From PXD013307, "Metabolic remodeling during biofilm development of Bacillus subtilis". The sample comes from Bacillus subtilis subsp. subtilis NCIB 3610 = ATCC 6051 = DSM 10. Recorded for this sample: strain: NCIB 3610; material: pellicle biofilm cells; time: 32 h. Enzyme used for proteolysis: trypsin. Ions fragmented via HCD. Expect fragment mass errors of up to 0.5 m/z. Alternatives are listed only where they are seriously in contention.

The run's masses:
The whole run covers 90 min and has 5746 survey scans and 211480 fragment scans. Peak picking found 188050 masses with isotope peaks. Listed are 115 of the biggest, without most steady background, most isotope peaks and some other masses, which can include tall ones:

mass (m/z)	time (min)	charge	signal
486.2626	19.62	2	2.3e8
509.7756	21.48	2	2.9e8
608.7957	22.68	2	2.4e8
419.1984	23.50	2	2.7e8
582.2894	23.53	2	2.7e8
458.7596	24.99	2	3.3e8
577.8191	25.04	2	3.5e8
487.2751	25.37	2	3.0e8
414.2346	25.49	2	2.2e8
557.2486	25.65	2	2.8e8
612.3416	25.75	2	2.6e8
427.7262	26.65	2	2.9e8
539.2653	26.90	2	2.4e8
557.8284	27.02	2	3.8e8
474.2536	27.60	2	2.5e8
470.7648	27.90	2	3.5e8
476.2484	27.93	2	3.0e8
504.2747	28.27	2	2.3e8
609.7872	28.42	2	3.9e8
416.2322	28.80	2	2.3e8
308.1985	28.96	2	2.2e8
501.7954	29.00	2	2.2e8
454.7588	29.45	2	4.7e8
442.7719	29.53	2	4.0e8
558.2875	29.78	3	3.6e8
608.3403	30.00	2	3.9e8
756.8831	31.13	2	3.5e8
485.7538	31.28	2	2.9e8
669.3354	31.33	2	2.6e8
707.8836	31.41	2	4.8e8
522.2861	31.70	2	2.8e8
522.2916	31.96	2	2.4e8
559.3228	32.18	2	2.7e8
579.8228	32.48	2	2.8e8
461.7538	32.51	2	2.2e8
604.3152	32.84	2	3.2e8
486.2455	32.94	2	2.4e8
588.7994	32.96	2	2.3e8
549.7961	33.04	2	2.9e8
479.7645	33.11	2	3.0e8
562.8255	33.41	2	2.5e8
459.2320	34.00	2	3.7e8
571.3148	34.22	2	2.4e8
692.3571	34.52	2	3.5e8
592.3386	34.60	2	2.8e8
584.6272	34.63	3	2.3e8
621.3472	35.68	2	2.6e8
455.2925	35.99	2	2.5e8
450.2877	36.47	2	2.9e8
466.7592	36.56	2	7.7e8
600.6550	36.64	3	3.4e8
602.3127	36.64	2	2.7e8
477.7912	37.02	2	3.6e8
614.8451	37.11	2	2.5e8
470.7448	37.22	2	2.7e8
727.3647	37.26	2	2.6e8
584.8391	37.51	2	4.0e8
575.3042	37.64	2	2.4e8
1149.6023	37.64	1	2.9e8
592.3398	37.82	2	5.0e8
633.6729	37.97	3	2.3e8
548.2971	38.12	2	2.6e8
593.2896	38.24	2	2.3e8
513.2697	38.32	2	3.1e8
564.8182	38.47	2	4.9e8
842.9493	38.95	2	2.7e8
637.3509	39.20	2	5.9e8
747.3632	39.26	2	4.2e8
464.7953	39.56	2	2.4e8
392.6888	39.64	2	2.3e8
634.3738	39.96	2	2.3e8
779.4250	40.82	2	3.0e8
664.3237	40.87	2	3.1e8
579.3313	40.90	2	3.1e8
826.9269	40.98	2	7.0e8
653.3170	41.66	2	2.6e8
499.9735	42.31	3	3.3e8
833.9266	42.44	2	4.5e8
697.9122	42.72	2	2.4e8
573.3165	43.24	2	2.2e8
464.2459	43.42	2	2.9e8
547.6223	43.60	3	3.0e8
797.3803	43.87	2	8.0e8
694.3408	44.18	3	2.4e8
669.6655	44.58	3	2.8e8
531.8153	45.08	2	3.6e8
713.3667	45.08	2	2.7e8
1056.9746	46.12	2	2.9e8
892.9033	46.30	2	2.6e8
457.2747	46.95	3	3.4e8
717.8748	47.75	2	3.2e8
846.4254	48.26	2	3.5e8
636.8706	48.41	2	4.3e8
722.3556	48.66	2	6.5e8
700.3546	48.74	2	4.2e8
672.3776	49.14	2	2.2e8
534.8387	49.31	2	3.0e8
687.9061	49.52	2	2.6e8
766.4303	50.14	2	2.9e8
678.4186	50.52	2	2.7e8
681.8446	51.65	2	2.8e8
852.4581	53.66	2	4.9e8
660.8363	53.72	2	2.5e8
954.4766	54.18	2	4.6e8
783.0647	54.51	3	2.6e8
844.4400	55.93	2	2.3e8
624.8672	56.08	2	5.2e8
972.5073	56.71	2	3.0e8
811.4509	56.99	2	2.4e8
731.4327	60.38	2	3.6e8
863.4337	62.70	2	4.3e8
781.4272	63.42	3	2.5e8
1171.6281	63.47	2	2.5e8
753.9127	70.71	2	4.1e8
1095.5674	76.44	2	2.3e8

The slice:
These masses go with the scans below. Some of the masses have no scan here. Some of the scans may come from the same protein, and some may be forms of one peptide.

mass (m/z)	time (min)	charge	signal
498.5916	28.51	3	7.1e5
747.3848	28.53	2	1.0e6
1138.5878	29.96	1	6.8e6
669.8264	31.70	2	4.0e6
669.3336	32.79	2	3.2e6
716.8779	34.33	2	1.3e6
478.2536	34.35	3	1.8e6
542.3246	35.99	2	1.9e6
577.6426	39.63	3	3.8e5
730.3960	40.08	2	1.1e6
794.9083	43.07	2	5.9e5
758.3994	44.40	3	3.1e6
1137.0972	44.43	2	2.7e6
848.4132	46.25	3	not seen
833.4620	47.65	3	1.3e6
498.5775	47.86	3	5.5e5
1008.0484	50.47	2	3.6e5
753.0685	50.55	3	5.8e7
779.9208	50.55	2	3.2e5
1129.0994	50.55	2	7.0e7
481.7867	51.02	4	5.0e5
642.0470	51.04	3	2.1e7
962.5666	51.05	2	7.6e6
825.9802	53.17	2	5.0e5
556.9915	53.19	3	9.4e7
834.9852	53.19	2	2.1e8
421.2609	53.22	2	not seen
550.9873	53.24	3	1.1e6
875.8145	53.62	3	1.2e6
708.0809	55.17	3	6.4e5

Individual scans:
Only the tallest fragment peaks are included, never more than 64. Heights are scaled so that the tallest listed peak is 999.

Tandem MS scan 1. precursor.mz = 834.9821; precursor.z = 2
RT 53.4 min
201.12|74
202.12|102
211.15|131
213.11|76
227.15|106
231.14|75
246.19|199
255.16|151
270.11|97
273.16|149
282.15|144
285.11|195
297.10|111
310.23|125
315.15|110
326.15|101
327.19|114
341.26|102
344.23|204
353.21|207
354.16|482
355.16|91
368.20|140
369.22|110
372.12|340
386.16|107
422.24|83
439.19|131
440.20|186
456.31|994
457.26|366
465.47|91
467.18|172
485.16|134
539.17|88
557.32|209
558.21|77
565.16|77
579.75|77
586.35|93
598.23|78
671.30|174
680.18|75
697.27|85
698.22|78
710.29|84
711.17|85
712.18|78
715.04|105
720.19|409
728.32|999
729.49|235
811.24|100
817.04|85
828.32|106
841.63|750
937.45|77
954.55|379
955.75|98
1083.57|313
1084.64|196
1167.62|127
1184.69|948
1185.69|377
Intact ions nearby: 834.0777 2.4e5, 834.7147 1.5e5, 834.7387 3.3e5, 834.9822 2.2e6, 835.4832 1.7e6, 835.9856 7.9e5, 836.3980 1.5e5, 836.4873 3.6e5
Interpretation: VANSITELIGNTPIVK - 99%
Source protein: Cysteine synthase (cysK, P37887)
Peak labels:
- 246.19: y2
- 285.11: b3
- 341.26: y3-H2O
- 344.23: a4
- 354.16: b4-H2O
- 372.12: b4
- 456.31: y4
- 457.26: y4 isotope
- 467.18: b5-H2O
- 485.16: b5
- 557.32: y5
- 586.35: b6
- 671.30: y6
- 697.27: b7-H2O
- 728.32: y7
- 729.49: y7 isotope
- 828.32: b8
- 841.63: y8
- 937.45: y9-NH3
- 954.55: y9
- 955.75: y9 isotope
- 1083.57: y10
- 1084.64: y10 isotope
- 1167.62: y11-NH3
- 1184.69: y11
- 1185.69: y11 isotope

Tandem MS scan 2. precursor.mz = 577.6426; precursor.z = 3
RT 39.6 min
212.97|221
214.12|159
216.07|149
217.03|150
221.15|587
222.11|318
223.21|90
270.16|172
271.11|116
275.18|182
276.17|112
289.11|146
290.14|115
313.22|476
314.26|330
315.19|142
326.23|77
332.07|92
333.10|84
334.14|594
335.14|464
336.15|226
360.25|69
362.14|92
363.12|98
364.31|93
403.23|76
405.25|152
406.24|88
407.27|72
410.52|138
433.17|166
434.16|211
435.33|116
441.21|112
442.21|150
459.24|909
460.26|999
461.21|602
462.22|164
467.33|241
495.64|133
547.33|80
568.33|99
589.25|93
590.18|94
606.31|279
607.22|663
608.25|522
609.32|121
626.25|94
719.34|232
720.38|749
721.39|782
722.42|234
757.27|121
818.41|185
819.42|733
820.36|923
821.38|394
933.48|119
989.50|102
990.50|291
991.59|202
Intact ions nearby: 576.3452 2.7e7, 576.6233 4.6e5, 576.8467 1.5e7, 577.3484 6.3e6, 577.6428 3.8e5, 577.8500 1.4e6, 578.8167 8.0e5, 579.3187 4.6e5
Interpretation: DRIGLAMIEAAEKEGK - 95%
Source protein: Cysteine synthase (cysK, P37887)
Peak labels:
- 442.21: b4
- 589.25: y11++
- 590.18: y5
- 626.25: b6
- 757.27: b7

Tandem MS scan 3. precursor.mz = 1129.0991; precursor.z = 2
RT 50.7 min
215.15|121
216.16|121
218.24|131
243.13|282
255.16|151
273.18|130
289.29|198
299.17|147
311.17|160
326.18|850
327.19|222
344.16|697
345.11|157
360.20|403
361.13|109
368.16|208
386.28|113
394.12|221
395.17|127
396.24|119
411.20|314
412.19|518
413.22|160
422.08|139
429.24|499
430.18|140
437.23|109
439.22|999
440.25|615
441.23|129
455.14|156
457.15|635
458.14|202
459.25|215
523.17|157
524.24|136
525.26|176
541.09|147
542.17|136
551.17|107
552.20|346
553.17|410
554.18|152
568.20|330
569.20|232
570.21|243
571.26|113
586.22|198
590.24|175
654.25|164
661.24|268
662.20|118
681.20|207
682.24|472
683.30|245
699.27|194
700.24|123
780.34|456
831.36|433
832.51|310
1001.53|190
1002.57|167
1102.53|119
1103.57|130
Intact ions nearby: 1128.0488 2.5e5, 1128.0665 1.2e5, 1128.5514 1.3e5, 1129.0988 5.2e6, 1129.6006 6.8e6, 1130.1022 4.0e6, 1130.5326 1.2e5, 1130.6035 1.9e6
Interpretation: AGNTIIEPTSGNTGIGLAMVAAAK - 99%
Source protein: Cysteine synthase (cysK, P37887)
Peak labels:
- 215.15: a3
- 218.24: y2
- 243.13: b3
- 289.29: y3
- 326.18: b4-H2O
- 344.16: b4
- 360.20: y4
- 361.13: y4 isotope
- 439.22: b5-H2O
- 457.15: b5
- 458.14: b5 isotope
- 459.25: y5
- 552.20: b6-H2O or y12++
- 553.17: b6-NH3
- 554.18: b6-NH3 isotope
- 570.21: b6
- 571.26: b6 isotope
- 590.24: y6
- 661.24: y7
- 662.20: y7 isotope
- 682.24: b7-NH3
- 683.30: b7-NH3 isotope
- 699.27: b7
- 780.34: y17++
- 831.36: y9
- 1001.53: y11
- 1102.53: y12

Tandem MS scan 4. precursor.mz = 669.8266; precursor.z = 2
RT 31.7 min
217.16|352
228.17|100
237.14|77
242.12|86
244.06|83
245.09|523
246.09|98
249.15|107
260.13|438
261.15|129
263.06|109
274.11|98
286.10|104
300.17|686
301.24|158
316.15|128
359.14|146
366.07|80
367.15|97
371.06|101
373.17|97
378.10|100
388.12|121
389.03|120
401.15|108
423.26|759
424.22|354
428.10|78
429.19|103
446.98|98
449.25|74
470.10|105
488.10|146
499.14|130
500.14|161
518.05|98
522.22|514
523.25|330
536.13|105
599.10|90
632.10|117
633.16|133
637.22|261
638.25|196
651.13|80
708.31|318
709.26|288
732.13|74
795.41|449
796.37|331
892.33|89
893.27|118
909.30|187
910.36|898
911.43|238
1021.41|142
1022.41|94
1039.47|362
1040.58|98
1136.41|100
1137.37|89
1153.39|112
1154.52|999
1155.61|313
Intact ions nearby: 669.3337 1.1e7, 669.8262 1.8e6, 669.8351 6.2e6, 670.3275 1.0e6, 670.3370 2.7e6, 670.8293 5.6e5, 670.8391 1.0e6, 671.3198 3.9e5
Interpretation: LADEN[Deamidated]SADVYLK - 90%
Source protein: Cysteine synthase (cysK, P37887)
Peak labels:
- 242.12: y2-H2O
- 260.13: y2
- 300.17: b3
- 401.15: a4
- 423.26: y3
- 429.19: b4
- 522.22: y4
- 637.22: y5
- 708.31: y6
- 795.41: y7
- 910.36: y8
- 911.43: y8 isotope
- 1021.41: y9-H2O
- 1039.47: y9
- 1040.58: y9 isotope
- 1154.52: y10
- 1155.61: y10 isotope

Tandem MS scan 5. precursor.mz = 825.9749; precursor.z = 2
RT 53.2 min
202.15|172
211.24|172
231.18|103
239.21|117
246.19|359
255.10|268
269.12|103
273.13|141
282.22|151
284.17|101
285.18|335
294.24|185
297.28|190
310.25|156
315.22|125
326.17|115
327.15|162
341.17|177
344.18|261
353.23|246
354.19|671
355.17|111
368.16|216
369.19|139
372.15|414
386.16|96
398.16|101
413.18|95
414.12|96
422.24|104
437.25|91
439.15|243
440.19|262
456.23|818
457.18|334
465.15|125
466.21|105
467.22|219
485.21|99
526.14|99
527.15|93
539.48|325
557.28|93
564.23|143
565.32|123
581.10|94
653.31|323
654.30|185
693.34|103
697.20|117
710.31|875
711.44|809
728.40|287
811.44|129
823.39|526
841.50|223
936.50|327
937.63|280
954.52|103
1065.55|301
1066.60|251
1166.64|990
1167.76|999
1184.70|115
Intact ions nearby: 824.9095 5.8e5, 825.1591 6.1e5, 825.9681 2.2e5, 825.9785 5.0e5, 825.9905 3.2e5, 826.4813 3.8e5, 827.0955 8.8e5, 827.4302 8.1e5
Compared with scan 1, the neutral mass is about 18.01 Da lighter. Shared peaks include scan 1's b3, b4, b5, y2 and y4. Shifted by that mass: that scan's y5 to 539.48, y6 to 653.31, y7 to 710.31, y8 to 823.39, y9 to 936.50.
Interpretation: VANSITELIGNT[Dehydrated]PIVK - 85%
Source protein: Cysteine synthase (cysK, P37887)
Peak labels:
- 246.19: y2
- 285.18: b3
- 341.17: y3-H2O
- 344.18: a4
- 354.19: b4-H2O
- 372.15: b4
- 456.23: y4
- 457.18: y4 isotope
- 467.22: b5-H2O
- 485.21: b5
- 539.48: y5
- 653.31: y6
- 693.34: y7-NH3
- 697.20: b7-H2O
- 710.31: y7
- 811.44: b8-NH3
- 823.39: y8
- 936.50: y9
- 1065.55: y10
- 1066.60: y10 isotope
- 1166.64: y11

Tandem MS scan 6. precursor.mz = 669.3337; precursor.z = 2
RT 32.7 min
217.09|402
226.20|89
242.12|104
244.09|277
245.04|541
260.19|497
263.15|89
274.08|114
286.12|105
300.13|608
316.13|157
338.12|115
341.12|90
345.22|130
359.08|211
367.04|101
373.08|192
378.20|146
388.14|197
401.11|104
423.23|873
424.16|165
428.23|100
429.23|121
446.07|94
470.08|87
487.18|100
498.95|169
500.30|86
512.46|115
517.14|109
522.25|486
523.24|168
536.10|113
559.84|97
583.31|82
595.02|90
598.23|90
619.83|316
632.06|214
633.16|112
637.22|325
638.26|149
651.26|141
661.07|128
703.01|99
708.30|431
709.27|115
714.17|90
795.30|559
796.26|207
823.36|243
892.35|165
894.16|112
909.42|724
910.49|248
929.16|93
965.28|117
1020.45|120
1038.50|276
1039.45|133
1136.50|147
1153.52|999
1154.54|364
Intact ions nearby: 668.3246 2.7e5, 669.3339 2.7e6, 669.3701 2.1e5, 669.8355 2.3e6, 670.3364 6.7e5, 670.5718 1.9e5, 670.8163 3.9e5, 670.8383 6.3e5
Compared with scan 4, this peptide measures about 0.99 Da lighter. Recurring here: scan 4's b3, b4, y2, y3, y4, y5, y6 and y7.
Interpretation: LADENSADVYLK - 99%
Source protein: Cysteine synthase (cysK, P37887)
Peak labels:
- 242.12: y2-H2O
- 260.19: y2
- 300.13: b3
- 401.11: a4
- 423.23: y3
- 424.16: y3 isotope
- 429.23: b4
- 522.25: y4
- 523.24: y4 isotope
- 637.22: y5
- 638.26: y5 isotope
- 708.30: y6
- 709.27: y6 isotope
- 795.30: y7
- 796.26: y7 isotope
- 909.42: y8
- 910.49: y8 isotope
- 1020.45: y9-H2O
- 1038.50: y9
- 1039.45: y9 isotope
- 1136.50: y10-NH3
- 1153.52: y10
- 1154.54: y10 isotope

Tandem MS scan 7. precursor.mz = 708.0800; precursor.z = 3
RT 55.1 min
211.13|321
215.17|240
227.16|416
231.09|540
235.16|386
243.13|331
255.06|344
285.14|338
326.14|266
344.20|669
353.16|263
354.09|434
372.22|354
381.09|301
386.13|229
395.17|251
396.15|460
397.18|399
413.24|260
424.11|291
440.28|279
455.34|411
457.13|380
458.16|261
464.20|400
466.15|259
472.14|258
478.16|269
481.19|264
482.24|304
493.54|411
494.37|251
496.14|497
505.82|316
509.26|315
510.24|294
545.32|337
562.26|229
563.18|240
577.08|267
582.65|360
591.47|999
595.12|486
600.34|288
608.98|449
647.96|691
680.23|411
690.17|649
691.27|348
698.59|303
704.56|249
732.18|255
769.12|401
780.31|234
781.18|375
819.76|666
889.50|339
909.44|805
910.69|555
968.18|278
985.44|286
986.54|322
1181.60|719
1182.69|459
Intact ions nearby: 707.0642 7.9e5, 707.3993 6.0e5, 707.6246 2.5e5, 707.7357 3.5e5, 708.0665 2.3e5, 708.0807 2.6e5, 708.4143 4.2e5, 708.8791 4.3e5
Interpretation: unassigned

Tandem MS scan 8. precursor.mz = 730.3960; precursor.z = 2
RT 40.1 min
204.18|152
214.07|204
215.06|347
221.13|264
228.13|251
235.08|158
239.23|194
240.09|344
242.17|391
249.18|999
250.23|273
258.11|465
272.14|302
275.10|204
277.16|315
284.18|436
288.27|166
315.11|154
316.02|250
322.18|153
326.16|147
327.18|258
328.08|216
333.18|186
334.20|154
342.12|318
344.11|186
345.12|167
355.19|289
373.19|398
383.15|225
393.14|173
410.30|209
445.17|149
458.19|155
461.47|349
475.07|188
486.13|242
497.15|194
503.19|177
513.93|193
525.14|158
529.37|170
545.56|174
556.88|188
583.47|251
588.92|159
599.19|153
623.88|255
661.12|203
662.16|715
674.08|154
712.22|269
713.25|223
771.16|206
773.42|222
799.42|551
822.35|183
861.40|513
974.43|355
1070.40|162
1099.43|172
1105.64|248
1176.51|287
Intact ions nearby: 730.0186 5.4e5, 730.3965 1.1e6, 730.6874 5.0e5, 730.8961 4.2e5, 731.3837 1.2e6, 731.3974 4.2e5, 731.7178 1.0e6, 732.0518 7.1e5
Compared with scan 2, this peptide measures about 271.13 Da lighter. Shared peaks include scan 2's y11++. Shifted by that mass: that scan's b6 to 355.19 (b4 here), b7 to 486.13 (b5 here).
Interpretation: IGLAMIEAAEKEGK - 99%
Source protein: Cysteine synthase (cysK, P37887)
Peak labels:
- 204.18: y2
- 284.18: b3
- 315.11: y3-H2O
- 327.18: a4
- 333.18: y3
- 355.19: b4
- 458.19: a5
- 486.13: b5
- 588.92: y11++
- 599.19: b6
- 674.08: y13++
- 799.42: b8
- 861.40: y8
- 974.43: y9
- 1105.64: y10
- 1176.51: y11

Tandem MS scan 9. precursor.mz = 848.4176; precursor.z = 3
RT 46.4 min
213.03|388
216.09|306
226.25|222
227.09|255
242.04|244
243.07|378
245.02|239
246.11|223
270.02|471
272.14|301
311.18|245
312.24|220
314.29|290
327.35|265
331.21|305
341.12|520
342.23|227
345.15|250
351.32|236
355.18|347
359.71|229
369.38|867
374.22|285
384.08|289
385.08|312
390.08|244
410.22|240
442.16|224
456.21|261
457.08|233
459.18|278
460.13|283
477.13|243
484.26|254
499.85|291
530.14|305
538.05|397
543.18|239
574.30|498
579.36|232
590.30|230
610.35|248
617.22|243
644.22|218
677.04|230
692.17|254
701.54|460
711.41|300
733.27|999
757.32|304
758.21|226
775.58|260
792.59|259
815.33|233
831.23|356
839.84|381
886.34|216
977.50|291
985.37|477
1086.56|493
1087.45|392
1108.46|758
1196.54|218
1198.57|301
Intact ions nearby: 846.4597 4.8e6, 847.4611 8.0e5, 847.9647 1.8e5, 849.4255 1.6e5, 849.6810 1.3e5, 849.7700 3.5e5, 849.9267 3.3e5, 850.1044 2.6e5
Interpretation: LADENSADVYLKLEYMNPGSSVK - 99%
Source protein: Cysteine synthase (cysK, P37887)
Peak labels:
- 272.14: a3
- 410.22: y8++
- 459.18: y5-H2O
- 477.13: y5
- 543.18: b5
- 574.30: y6
- 677.04: y12++
- 701.54: b7
- 733.27: y13++
- 815.33: y14++
- 985.37: b17++

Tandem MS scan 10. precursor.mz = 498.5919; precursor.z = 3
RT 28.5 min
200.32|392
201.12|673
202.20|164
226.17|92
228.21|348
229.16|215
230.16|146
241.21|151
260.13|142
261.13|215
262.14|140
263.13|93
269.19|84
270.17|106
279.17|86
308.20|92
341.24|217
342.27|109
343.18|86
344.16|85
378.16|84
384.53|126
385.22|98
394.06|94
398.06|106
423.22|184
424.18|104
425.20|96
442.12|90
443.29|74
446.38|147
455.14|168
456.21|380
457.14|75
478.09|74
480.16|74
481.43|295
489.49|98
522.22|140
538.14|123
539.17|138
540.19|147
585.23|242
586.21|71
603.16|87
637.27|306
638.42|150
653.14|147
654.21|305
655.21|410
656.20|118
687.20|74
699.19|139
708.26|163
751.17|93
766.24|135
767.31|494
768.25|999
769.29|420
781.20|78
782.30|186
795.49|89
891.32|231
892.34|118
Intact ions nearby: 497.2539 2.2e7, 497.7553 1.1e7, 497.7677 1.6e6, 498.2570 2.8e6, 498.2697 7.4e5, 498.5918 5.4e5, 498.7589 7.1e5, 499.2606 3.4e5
Against scan 6, the neutral mass is about 156.10 Da heavier. Shared peaks include that scan's y2, y3, y4, y5 and y6. Moved by the same mass: scan 6's b3 to 456.21 (b4 here), b4 to 585.23 (b5 here).
Interpretation: RLADENSADVYLK - 99%
Source protein: Cysteine synthase (cysK, P37887)
Peak labels:
- 260.13: y2
- 270.17: b2
- 341.24: b3 or b6-H2O++
- 423.22: y3
- 455.14: y8++
- 456.21: b4
- 457.14: b4 isotope
- 522.22: y4
- 585.23: b5
- 586.21: b5 isotope
- 637.27: y5
- 638.42: y5 isotope
- 708.26: y6

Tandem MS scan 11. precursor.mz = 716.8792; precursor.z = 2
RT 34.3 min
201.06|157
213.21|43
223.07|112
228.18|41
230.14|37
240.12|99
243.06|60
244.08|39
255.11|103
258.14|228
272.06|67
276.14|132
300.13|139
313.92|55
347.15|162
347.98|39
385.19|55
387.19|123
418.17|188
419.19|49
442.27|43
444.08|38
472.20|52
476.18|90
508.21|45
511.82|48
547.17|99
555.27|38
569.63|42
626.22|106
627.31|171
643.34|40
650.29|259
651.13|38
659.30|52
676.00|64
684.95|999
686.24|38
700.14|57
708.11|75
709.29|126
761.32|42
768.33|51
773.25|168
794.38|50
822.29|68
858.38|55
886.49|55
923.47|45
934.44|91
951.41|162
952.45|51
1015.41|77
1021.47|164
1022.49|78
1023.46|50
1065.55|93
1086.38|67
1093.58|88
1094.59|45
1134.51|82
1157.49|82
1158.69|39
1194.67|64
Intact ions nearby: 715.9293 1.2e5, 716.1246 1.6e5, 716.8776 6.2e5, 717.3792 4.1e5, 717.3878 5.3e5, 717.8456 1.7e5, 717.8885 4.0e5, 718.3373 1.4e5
Interpretation: DRIGLAM[Oxidation]IEAAEK - 99%
Source protein: Cysteine synthase (cysK, P37887)
Peak labels:
- 255.11: b2-NH3
- 258.14: y2-H2O
- 272.06: b2
- 276.14: y2
- 347.15: y3
- 385.19: b3
- 387.19: b7++
- 418.17: y4
- 419.19: y4 isotope
- 442.27: b4
- 547.17: y5
- 555.27: b5
- 626.22: b6
- 643.34: y6-NH3
- 650.29: y12-H2O++
- 659.30: y12++
- 773.25: b7
- 858.38: a8
- 886.49: b8
- 1015.41: b9
- 1086.38: b10
- 1157.49: b11

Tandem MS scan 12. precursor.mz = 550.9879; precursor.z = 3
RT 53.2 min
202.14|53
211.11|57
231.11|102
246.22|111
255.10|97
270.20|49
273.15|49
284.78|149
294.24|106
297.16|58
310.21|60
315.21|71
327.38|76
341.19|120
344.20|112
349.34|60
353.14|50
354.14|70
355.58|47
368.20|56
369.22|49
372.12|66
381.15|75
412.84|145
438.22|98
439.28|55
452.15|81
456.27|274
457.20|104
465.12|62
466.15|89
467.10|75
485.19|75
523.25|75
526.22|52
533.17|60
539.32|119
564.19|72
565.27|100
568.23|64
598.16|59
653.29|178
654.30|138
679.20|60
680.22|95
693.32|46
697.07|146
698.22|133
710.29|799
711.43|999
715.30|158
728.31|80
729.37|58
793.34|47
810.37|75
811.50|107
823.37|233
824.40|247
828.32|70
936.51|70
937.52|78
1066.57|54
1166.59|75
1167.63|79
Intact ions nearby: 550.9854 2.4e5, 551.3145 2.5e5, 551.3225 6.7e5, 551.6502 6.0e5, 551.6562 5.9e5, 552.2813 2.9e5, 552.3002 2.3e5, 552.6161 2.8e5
Same neutral mass as scan 5, at another charge and at about the same time. Shared peaks include scan 5's y2, y4, y5, y6, y7, y8, y9 and y11.
Interpretation: VANSITELIGNT[Dehydrated]PIVK - 90%
Source protein: Cysteine synthase (cysK, P37887)
Peak labels:
- 246.22: y2
- 270.20: y5++
- 341.19: y3-H2O
- 344.20: a4
- 354.14: b4-H2O
- 372.12: b4
- 438.22: y4-H2O
- 456.27: y4
- 485.19: b5
- 533.17: y10++
- 539.32: y5
- 568.23: b6-H2O
- 653.29: y6
- 693.32: y7-NH3
- 710.29: y7
- 715.30: b7
- 810.37: b8-H2O
- 823.37: y8
- 828.32: b8
- 936.51: y9
- 1166.59: y11

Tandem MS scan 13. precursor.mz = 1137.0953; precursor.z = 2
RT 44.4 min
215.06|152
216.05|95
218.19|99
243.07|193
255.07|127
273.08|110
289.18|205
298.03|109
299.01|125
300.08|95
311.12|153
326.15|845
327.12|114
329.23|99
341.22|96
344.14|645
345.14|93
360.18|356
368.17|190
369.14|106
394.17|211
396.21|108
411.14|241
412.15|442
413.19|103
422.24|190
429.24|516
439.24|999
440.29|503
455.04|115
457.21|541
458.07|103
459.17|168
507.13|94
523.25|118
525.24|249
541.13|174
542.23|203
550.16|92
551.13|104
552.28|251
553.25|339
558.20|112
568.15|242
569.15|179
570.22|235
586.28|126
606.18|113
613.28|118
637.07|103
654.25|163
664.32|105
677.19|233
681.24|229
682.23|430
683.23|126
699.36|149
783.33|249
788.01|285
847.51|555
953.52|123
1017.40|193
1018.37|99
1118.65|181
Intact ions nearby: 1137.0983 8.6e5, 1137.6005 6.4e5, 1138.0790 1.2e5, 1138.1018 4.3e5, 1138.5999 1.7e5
Compared with scan 3, this peptide measures about 15.99 Da heavier. The peaks in common include that scan's b4, b5, b6, b7, y2, y3, y4 and y5. Shifted by that mass: that scan's y6 to 606.18, y7 to 677.19, y9 to 847.51, y11 to 1017.40, y12 to 1118.65.
Interpretation: AGNTIIEPTSGNTGIGLAM[Oxidation]VAAAK - 99%
Source protein: Cysteine synthase (cysK, P37887)
Peak labels:
- 215.06: a3
- 218.19: y2
- 243.07: b3
- 289.18: y3
- 326.15: b4-H2O
- 344.14: b4
- 360.18: y4
- 429.24: a5
- 439.24: b5-H2O
- 457.21: b5
- 458.07: b5 isotope
- 459.17: y5
- 542.23: a6
- 552.28: b6-H2O
- 553.25: b6-NH3
- 570.22: b6
- 606.18: y6
- 677.19: y7
- 681.24: b7-H2O
- 682.23: b7-NH3
- 683.23: b7-NH3 isotope
- 699.36: b7
- 788.01: y17++
- 847.51: y9
- 1017.40: y11
- 1018.37: y11 isotope
- 1118.65: y12

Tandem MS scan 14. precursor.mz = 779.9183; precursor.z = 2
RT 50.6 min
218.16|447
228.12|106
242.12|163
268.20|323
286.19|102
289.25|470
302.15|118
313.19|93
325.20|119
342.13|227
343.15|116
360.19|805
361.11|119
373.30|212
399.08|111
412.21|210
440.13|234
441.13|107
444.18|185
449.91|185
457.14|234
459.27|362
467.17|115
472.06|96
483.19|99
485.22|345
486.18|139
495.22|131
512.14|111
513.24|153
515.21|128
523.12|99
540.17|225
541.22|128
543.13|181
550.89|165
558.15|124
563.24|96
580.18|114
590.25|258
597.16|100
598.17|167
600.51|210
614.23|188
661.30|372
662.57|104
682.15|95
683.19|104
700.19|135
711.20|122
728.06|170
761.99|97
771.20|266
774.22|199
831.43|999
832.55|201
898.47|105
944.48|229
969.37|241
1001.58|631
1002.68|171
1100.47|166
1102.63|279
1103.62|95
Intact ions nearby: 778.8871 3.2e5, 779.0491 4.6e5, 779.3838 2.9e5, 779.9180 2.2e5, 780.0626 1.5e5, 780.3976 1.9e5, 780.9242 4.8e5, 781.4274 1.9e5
Compared with scan 3, the neutral mass is about 698.36 Da lighter. The two peak together, so the shorter may have broken off the longer in the ion source. Recurring here: that scan's y3, y4, y5, y6, y7, y9, y11 and y12.
Interpretation: PTSGNTGIGLAMVAAAK - 99%
Source protein: Cysteine synthase (cysK, P37887)
Peak labels:
- 218.16: y2
- 268.20: b3-H2O
- 286.19: b3
- 289.25: y3
- 325.20: b4-H2O
- 342.13: y4-H2O
- 360.19: y4
- 361.11: y4 isotope
- 440.13: b5-NH3
- 457.14: b5
- 459.27: y5
- 540.17: b6-H2O
- 558.15: b6
- 590.25: y6
- 597.16: b7-H2O
- 598.17: b7-NH3
- 661.30: y7
- 831.43: y9
- 832.55: y9 isotope
- 898.47: b10
- 944.48: y10
- 969.37: b11
- 1001.58: y11
- 1002.68: y11 isotope
- 1100.47: b12
- 1102.63: y12
- 1103.62: y12 isotope

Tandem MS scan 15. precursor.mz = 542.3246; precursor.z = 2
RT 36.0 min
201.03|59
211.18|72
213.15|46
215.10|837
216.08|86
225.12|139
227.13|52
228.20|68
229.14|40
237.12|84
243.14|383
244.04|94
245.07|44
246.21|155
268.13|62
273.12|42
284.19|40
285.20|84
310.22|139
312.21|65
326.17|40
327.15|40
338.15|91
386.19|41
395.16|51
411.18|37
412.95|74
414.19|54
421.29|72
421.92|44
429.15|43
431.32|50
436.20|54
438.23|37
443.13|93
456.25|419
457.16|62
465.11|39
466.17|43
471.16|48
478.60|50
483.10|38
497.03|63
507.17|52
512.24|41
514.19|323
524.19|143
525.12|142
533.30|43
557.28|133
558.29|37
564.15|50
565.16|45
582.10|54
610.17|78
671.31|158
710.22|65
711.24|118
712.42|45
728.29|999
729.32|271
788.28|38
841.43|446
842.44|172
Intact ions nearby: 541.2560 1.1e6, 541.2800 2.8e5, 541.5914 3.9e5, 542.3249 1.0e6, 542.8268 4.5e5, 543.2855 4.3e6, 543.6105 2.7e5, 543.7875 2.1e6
Against scan 1, this peptide measures about 585.31 Da lighter. Shared peaks include scan 1's y2, y4, y5, y6, y7 and y8. Moved by the same mass: that scan's b8 to 243.14 (b2 here).
Interpretation: ELIGNTPIVK - 99%
Source protein: Cysteine synthase (cysK, P37887)
Peak labels:
- 215.10: a2
- 225.12: b2-H2O
- 243.14: b2
- 246.21: y2
- 338.15: b3-H2O
- 395.16: b4-H2O
- 438.23: y4-H2O
- 456.25: y4
- 457.16: y4 isotope
- 557.28: y5
- 558.29: y5 isotope
- 610.17: b6-H2O
- 671.31: y6
- 711.24: y7-NH3
- 712.42: y7-NH3 isotope
- 728.29: y7
- 729.32: y7 isotope
- 841.43: y8
- 842.44: y8 isotope

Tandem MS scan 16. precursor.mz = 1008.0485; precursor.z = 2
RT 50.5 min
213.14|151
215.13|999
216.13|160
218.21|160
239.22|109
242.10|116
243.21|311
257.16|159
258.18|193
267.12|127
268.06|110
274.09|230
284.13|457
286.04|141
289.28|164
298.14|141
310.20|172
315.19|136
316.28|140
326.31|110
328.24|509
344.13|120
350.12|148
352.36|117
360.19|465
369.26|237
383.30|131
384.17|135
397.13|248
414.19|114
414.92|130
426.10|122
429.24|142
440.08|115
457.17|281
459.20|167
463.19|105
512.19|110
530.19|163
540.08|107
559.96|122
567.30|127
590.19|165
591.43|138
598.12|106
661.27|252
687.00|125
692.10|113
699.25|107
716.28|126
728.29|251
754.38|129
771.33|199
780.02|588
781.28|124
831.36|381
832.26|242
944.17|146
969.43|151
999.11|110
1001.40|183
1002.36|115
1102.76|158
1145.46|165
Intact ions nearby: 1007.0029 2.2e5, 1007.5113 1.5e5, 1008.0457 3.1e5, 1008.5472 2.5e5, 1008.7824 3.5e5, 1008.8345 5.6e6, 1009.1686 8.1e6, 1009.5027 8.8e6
Compared with scan 3, this peptide measures about 242.10 Da lighter. The peaks in common include that scan's y3, y4, y5, y6, y7, y9, y11 and y17++. Shifted by that mass: scan 3's b5 to 215.13 (b2 here), b6 to 328.24 (b3 here), b7 to 457.17 (b4 here).
Interpretation: TIIEPTSGNTGIGLAMVAAAK - 99%
Source protein: Cysteine synthase (cysK, P37887)
Peak labels:
- 215.13: b2
- 218.21: y2
- 289.28: y3
- 310.20: b3-H2O
- 328.24: b3
- 360.19: y4
- 429.24: a4
- 457.17: b4
- 459.20: y5
- 590.19: y6
- 661.27: y7
- 771.33: a8
- 780.02: y17++
- 781.28: b8-H2O
- 831.36: y9
- 832.26: y9 isotope
- 999.11: precursor-H2O++
- 1001.40: y11
- 1002.36: y11 isotope

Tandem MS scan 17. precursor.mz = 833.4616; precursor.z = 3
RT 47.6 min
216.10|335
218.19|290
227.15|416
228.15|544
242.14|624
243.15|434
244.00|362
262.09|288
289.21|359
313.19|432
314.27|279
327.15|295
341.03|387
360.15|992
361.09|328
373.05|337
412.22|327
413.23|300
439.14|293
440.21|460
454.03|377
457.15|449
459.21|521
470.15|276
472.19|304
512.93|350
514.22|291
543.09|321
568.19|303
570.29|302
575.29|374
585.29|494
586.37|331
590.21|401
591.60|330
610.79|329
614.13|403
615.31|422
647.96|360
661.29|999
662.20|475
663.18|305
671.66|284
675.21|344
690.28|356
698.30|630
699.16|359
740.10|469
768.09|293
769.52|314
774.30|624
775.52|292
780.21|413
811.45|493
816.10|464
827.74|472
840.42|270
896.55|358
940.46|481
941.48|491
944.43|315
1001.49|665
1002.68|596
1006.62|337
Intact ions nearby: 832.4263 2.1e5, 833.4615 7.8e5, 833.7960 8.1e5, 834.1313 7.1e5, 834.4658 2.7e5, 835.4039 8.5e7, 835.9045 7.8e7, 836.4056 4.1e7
Against scan 3, the neutral mass is about 241.18 Da heavier. Recurring here: scan 3's y2, y3, y4, y5, y6, y7 and y11. Moved by the same mass: scan 3's b4 to 585.29 (b6 here), b5 to 698.30 (b7 here), b6 to 811.45 (b8 here), b7 to 940.46 (b9 here).
Interpretation: LKAGNTIIEPTSGNTGIGLAMVAAAK - 99%
Source protein: Cysteine synthase (cysK, P37887)
Peak labels:
- 218.19: y2
- 242.14: b2
- 289.21: y3
- 313.19: b3
- 360.15: y4
- 361.09: y4 isotope
- 459.21: y5
- 585.29: b6
- 590.21: y6
- 661.29: y7
- 662.20: y7 isotope
- 698.30: b7
- 699.16: b7 isotope
- 774.30: y8
- 811.45: b8
- 940.46: b9
- 944.43: y10
- 1001.49: y11

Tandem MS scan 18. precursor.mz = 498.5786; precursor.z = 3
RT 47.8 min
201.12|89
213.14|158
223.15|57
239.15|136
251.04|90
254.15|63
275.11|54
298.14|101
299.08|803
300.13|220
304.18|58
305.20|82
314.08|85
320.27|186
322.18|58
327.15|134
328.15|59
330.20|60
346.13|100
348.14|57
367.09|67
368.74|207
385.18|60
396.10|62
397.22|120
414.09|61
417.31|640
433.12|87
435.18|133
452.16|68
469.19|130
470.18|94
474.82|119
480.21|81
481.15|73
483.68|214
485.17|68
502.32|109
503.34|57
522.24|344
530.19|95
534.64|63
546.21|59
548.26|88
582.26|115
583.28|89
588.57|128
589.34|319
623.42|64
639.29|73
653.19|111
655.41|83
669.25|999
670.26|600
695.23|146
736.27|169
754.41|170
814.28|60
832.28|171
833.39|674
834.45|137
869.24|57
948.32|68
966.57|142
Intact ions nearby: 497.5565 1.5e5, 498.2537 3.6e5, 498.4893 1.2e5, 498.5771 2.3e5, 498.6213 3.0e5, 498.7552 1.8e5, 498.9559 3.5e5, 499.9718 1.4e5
Interpretation: AILVMPDTMSMER - 99%
Source protein: Cysteine synthase (cysK, P37887)
Peak labels:
- 298.14: b3
- 304.18: y2
- 327.15: y5++
- 397.22: b4
- 435.18: y3
- 483.68: y8++
- 522.24: y4
- 530.19: b10++
- 653.19: y5
- 655.41: y11++
- 754.41: y6
- 869.24: y7
- 966.57: y8

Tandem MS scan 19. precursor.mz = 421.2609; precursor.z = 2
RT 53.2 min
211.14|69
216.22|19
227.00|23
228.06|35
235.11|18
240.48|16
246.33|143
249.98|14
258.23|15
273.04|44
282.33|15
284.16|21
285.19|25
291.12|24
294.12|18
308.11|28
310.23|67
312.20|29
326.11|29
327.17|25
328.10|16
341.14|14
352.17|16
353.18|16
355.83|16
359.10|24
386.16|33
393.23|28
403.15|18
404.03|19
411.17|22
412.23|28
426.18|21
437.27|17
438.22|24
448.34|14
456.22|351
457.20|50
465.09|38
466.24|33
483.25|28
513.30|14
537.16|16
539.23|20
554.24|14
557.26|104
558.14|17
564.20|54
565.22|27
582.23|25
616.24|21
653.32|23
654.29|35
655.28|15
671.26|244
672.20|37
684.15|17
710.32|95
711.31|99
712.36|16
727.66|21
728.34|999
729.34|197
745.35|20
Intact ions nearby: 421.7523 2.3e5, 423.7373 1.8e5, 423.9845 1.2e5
Relative to scan 15, this peptide measures about 242.13 Da lighter. The peaks in common include scan 15's y4, y5, y6 and y7.
Interpretation: IGNTPIVK - 99%
Source protein: Cysteine synthase (cysK, P37887)
Peak labels:
- 228.06: y2-H2O
- 285.19: b3
- 359.10: y3
- 386.16: b4
- 438.22: y4-H2O
- 456.22: y4
- 457.20: y4 isotope
- 465.09: b5-H2O
- 483.25: b5
- 539.23: y5-H2O
- 557.26: y5
- 558.14: y5 isotope
- 653.32: y6-H2O
- 654.29: y6-NH3
- 655.28: y6-NH3 isotope
- 671.26: y6
- 672.20: y6 isotope
- 710.32: y7-H2O
- 711.31: y7-NH3
- 712.36: y7-NH3 isotope
- 728.34: y7
- 729.34: y7 isotope

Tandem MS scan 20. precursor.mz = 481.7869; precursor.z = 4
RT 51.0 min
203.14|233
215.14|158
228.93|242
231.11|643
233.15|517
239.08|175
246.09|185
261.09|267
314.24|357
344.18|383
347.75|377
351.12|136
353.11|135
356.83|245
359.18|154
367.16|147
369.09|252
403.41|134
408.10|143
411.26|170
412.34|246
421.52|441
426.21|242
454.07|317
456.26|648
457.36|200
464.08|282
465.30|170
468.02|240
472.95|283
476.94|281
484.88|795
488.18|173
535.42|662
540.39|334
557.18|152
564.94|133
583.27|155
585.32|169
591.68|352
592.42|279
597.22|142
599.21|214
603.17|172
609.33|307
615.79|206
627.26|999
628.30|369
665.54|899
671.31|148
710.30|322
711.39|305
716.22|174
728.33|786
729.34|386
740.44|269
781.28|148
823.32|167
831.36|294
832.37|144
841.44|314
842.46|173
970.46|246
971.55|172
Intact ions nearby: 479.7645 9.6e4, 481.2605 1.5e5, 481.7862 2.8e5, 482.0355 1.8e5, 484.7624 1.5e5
Against scan 1, this peptide measures about 255.17 Da heavier. Recurring here: that scan's y2, y4, y5, y6 and y7. Shifted by that mass: scan 1's b3 to 540.39 (b5 here), b4 to 627.26 (b6 here), b5 to 740.44 (b7 here).
Interpretation: VRVANSITELIGNTPIVK - 99%
Source protein: Cysteine synthase (cysK, P37887)
Peak labels:
- 239.08: b2-NH3
- 246.09: y2
- 314.24: b6++
- 359.18: y3
- 421.52: b8++ or y8++
- 426.21: b4
- 456.26: y4
- 457.36: y4 isotope
- 540.39: b5
- 557.18: y5
- 609.33: b6-H2O or y17+++
- 627.26: b6
- 628.30: b6 isotope
- 671.31: y6
- 728.33: y7
- 729.34: y7 isotope
- 740.44: b7
- 841.44: y8 or b8
- 970.46: b9
- 971.55: b9 isotope

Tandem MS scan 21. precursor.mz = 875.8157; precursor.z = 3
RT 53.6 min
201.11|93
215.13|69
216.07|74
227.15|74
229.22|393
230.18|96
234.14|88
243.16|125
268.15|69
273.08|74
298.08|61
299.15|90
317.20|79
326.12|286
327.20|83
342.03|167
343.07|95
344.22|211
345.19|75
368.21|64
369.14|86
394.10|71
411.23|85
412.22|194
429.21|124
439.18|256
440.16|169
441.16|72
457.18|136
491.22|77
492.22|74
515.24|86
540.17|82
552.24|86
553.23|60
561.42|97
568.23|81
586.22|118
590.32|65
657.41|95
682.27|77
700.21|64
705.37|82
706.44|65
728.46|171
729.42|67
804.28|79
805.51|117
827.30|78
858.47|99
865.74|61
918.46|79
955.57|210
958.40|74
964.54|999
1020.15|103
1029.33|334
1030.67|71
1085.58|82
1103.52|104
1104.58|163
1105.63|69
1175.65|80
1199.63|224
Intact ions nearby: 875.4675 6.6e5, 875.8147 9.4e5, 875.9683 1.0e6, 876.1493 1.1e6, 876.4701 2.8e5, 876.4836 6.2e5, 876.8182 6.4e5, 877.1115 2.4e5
Interpretation: AGNTIIEPTSGNTGIGLAMVAAAK[Butyryl]GLK - 40%
Source protein: Cysteine synthase (cysK, P37887), if the peptide is right
Peak labels:
- 215.13: a3
- 229.22: b5++
- 243.16: b3 or y2-NH3
- 299.15: y3-H2O
- 317.20: y3
- 326.12: b4-H2O
- 344.22: b4
- 429.21: a5
- 439.18: b5-H2O
- 457.18: b5
- 491.22: y15+++
- 515.24: y4
- 552.24: b6-H2O
- 586.22: y5
- 657.41: y6 or b14++
- 682.27: b7-NH3
- 728.46: y7
- 729.42: y7 isotope
- 958.40: y9
- 1029.33: y10
- 1085.58: y22++
- 1199.63: y12

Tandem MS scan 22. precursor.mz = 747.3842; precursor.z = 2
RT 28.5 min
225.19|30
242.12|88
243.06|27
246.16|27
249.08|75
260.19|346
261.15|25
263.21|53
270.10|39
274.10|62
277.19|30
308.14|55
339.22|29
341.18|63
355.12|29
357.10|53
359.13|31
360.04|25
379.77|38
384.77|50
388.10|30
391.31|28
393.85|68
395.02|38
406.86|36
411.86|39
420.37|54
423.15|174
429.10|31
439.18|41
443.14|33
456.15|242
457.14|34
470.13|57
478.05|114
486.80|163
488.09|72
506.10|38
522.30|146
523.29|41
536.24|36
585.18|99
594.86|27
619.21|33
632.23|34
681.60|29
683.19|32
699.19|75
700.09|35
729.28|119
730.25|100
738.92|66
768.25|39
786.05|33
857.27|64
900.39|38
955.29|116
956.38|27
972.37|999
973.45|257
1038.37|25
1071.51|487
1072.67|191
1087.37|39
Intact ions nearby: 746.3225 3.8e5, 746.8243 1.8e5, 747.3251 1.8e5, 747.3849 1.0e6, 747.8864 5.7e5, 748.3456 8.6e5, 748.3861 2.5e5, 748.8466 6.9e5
Same neutral mass as scan 10, in a different charge state and at about the same time. Shared peaks include scan 10's b2, b4, b5, y2, y3 and y4.
Interpretation: RLADENSADVYLK - 99%
Source protein: Cysteine synthase (cysK, P37887)
Peak labels:
- 242.12: a2 or y2-H2O
- 260.19: y2
- 270.10: b2
- 341.18: b3
- 423.15: y3
- 439.18: b4-NH3
- 456.15: b4
- 457.14: b4 isotope
- 486.80: b9++
- 522.30: y4
- 523.29: y4 isotope
- 585.18: b5
- 699.19: b6
- 700.09: b6 isotope
- 768.25: b7-H2O
- 857.27: b8
- 955.29: b9-NH3
- 956.38: b9-NH3 isotope
- 972.37: b9
- 973.45: b9 isotope
- 1038.37: y9
- 1071.51: b10
- 1072.67: b10 isotope

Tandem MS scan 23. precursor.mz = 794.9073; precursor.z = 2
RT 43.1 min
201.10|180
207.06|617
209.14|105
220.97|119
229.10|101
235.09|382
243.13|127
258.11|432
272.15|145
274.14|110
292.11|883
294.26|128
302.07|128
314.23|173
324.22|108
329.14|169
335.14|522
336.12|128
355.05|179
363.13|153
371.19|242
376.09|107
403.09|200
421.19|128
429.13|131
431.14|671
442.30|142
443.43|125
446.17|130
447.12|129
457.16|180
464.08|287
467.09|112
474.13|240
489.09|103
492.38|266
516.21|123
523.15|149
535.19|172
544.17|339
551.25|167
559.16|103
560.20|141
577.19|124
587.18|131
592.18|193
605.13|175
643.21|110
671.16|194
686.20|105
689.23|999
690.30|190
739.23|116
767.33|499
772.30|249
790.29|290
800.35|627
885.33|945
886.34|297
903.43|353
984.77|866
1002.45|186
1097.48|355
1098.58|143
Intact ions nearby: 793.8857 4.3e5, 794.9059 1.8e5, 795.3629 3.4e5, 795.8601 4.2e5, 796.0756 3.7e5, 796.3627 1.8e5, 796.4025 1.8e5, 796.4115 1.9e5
Interpretation: AYGAELVLT[Dehydrated]PGAEGMK - 55%; or AYGAE[Dehydrated]LVLTPGAEGMK - 25%
Source protein: Cysteine synthase (cysK, P37887), if the peptide is right
Peak labels for the first candidate:
- 207.06: a2
- 235.09: b2
- 274.14: b3-H2O
- 292.11: b3
- 335.14: y3
- 363.13: b4
- 446.17: y4-H2O
- 464.08: y4
- 474.13: b5-H2O
- 535.19: y5
- 577.19: a6
- 587.18: b6-H2O
- 592.18: y6
- 686.20: b7-H2O
- 689.23: y7
- 690.30: y7 isotope
- 772.30: y8
- 885.33: y9
- 886.34: y9 isotope
- 1097.48: y11
- 1098.58: y11 isotope

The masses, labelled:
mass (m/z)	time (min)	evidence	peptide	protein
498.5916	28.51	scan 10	RLADENSADVYLK	cysK
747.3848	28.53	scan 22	RLADENSADVYLK	cysK
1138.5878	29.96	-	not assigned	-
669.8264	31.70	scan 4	LADEN[Deamidated]SADVYLK	cysK
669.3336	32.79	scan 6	LADENSADVYLK	cysK
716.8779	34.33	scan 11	DRIGLAM[Oxidation]IEAAEK	cysK
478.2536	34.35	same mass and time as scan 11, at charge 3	DRIGLAM[Oxidation]IEAAEK	cysK
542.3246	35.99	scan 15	ELIGNTPIVK	cysK
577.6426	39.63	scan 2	DRIGLAMIEAAEKEGK	cysK
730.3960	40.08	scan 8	IGLAMIEAAEKEGK	cysK
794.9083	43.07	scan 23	AYGAELVLT[Dehydrated]PGAEGMK (uncertain)	cysK, if the peptide is right
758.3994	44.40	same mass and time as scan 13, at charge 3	AGNTIIEPTSGNTGIGLAM[Oxidation]VAAAK	cysK
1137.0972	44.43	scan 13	AGNTIIEPTSGNTGIGLAM[Oxidation]VAAAK	cysK
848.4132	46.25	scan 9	LADENSADVYLKLEYMNPGSSVK	cysK
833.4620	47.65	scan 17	LKAGNTIIEPTSGNTGIGLAMVAAAK	cysK
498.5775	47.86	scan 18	AILVMPDTMSMER	cysK
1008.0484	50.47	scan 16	TIIEPTSGNTGIGLAMVAAAK	cysK
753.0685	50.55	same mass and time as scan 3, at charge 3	AGNTIIEPTSGNTGIGLAMVAAAK	cysK
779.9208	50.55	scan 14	PTSGNTGIGLAMVAAAK	cysK
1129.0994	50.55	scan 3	AGNTIIEPTSGNTGIGLAMVAAAK	cysK
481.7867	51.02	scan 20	VRVANSITELIGNTPIVK	cysK
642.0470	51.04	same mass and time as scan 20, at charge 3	VRVANSITELIGNTPIVK	cysK
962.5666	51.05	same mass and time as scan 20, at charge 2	VRVANSITELIGNTPIVK	cysK
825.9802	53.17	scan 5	VANSITELIGNT[Dehydrated]PIVK	cysK
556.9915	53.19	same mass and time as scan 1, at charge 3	VANSITELIGNTPIVK	cysK
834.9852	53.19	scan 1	VANSITELIGNTPIVK	cysK
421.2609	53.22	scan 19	IGNTPIVK	cysK
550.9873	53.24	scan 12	VANSITELIGNT[Dehydrated]PIVK	cysK
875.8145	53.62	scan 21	AGNTIIEPTSGNTGIGLAMVAAAK[Butyryl]GLK (only a guess)	cysK, if the peptide is right
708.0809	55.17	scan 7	not assigned	-

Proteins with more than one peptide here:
- Scans 1, 2, 3, 4, 5, 6, 8, 9, 10, 11, 12, 13, 14, 15, 16, 17, 18, 19, 20 and 22: 15 peptides of Cysteine synthase (cysK, P37887). These scans cover residues 2-19, 22-87 and 91-103 of its 308 residues. Scans 21 and 23 may belong here too.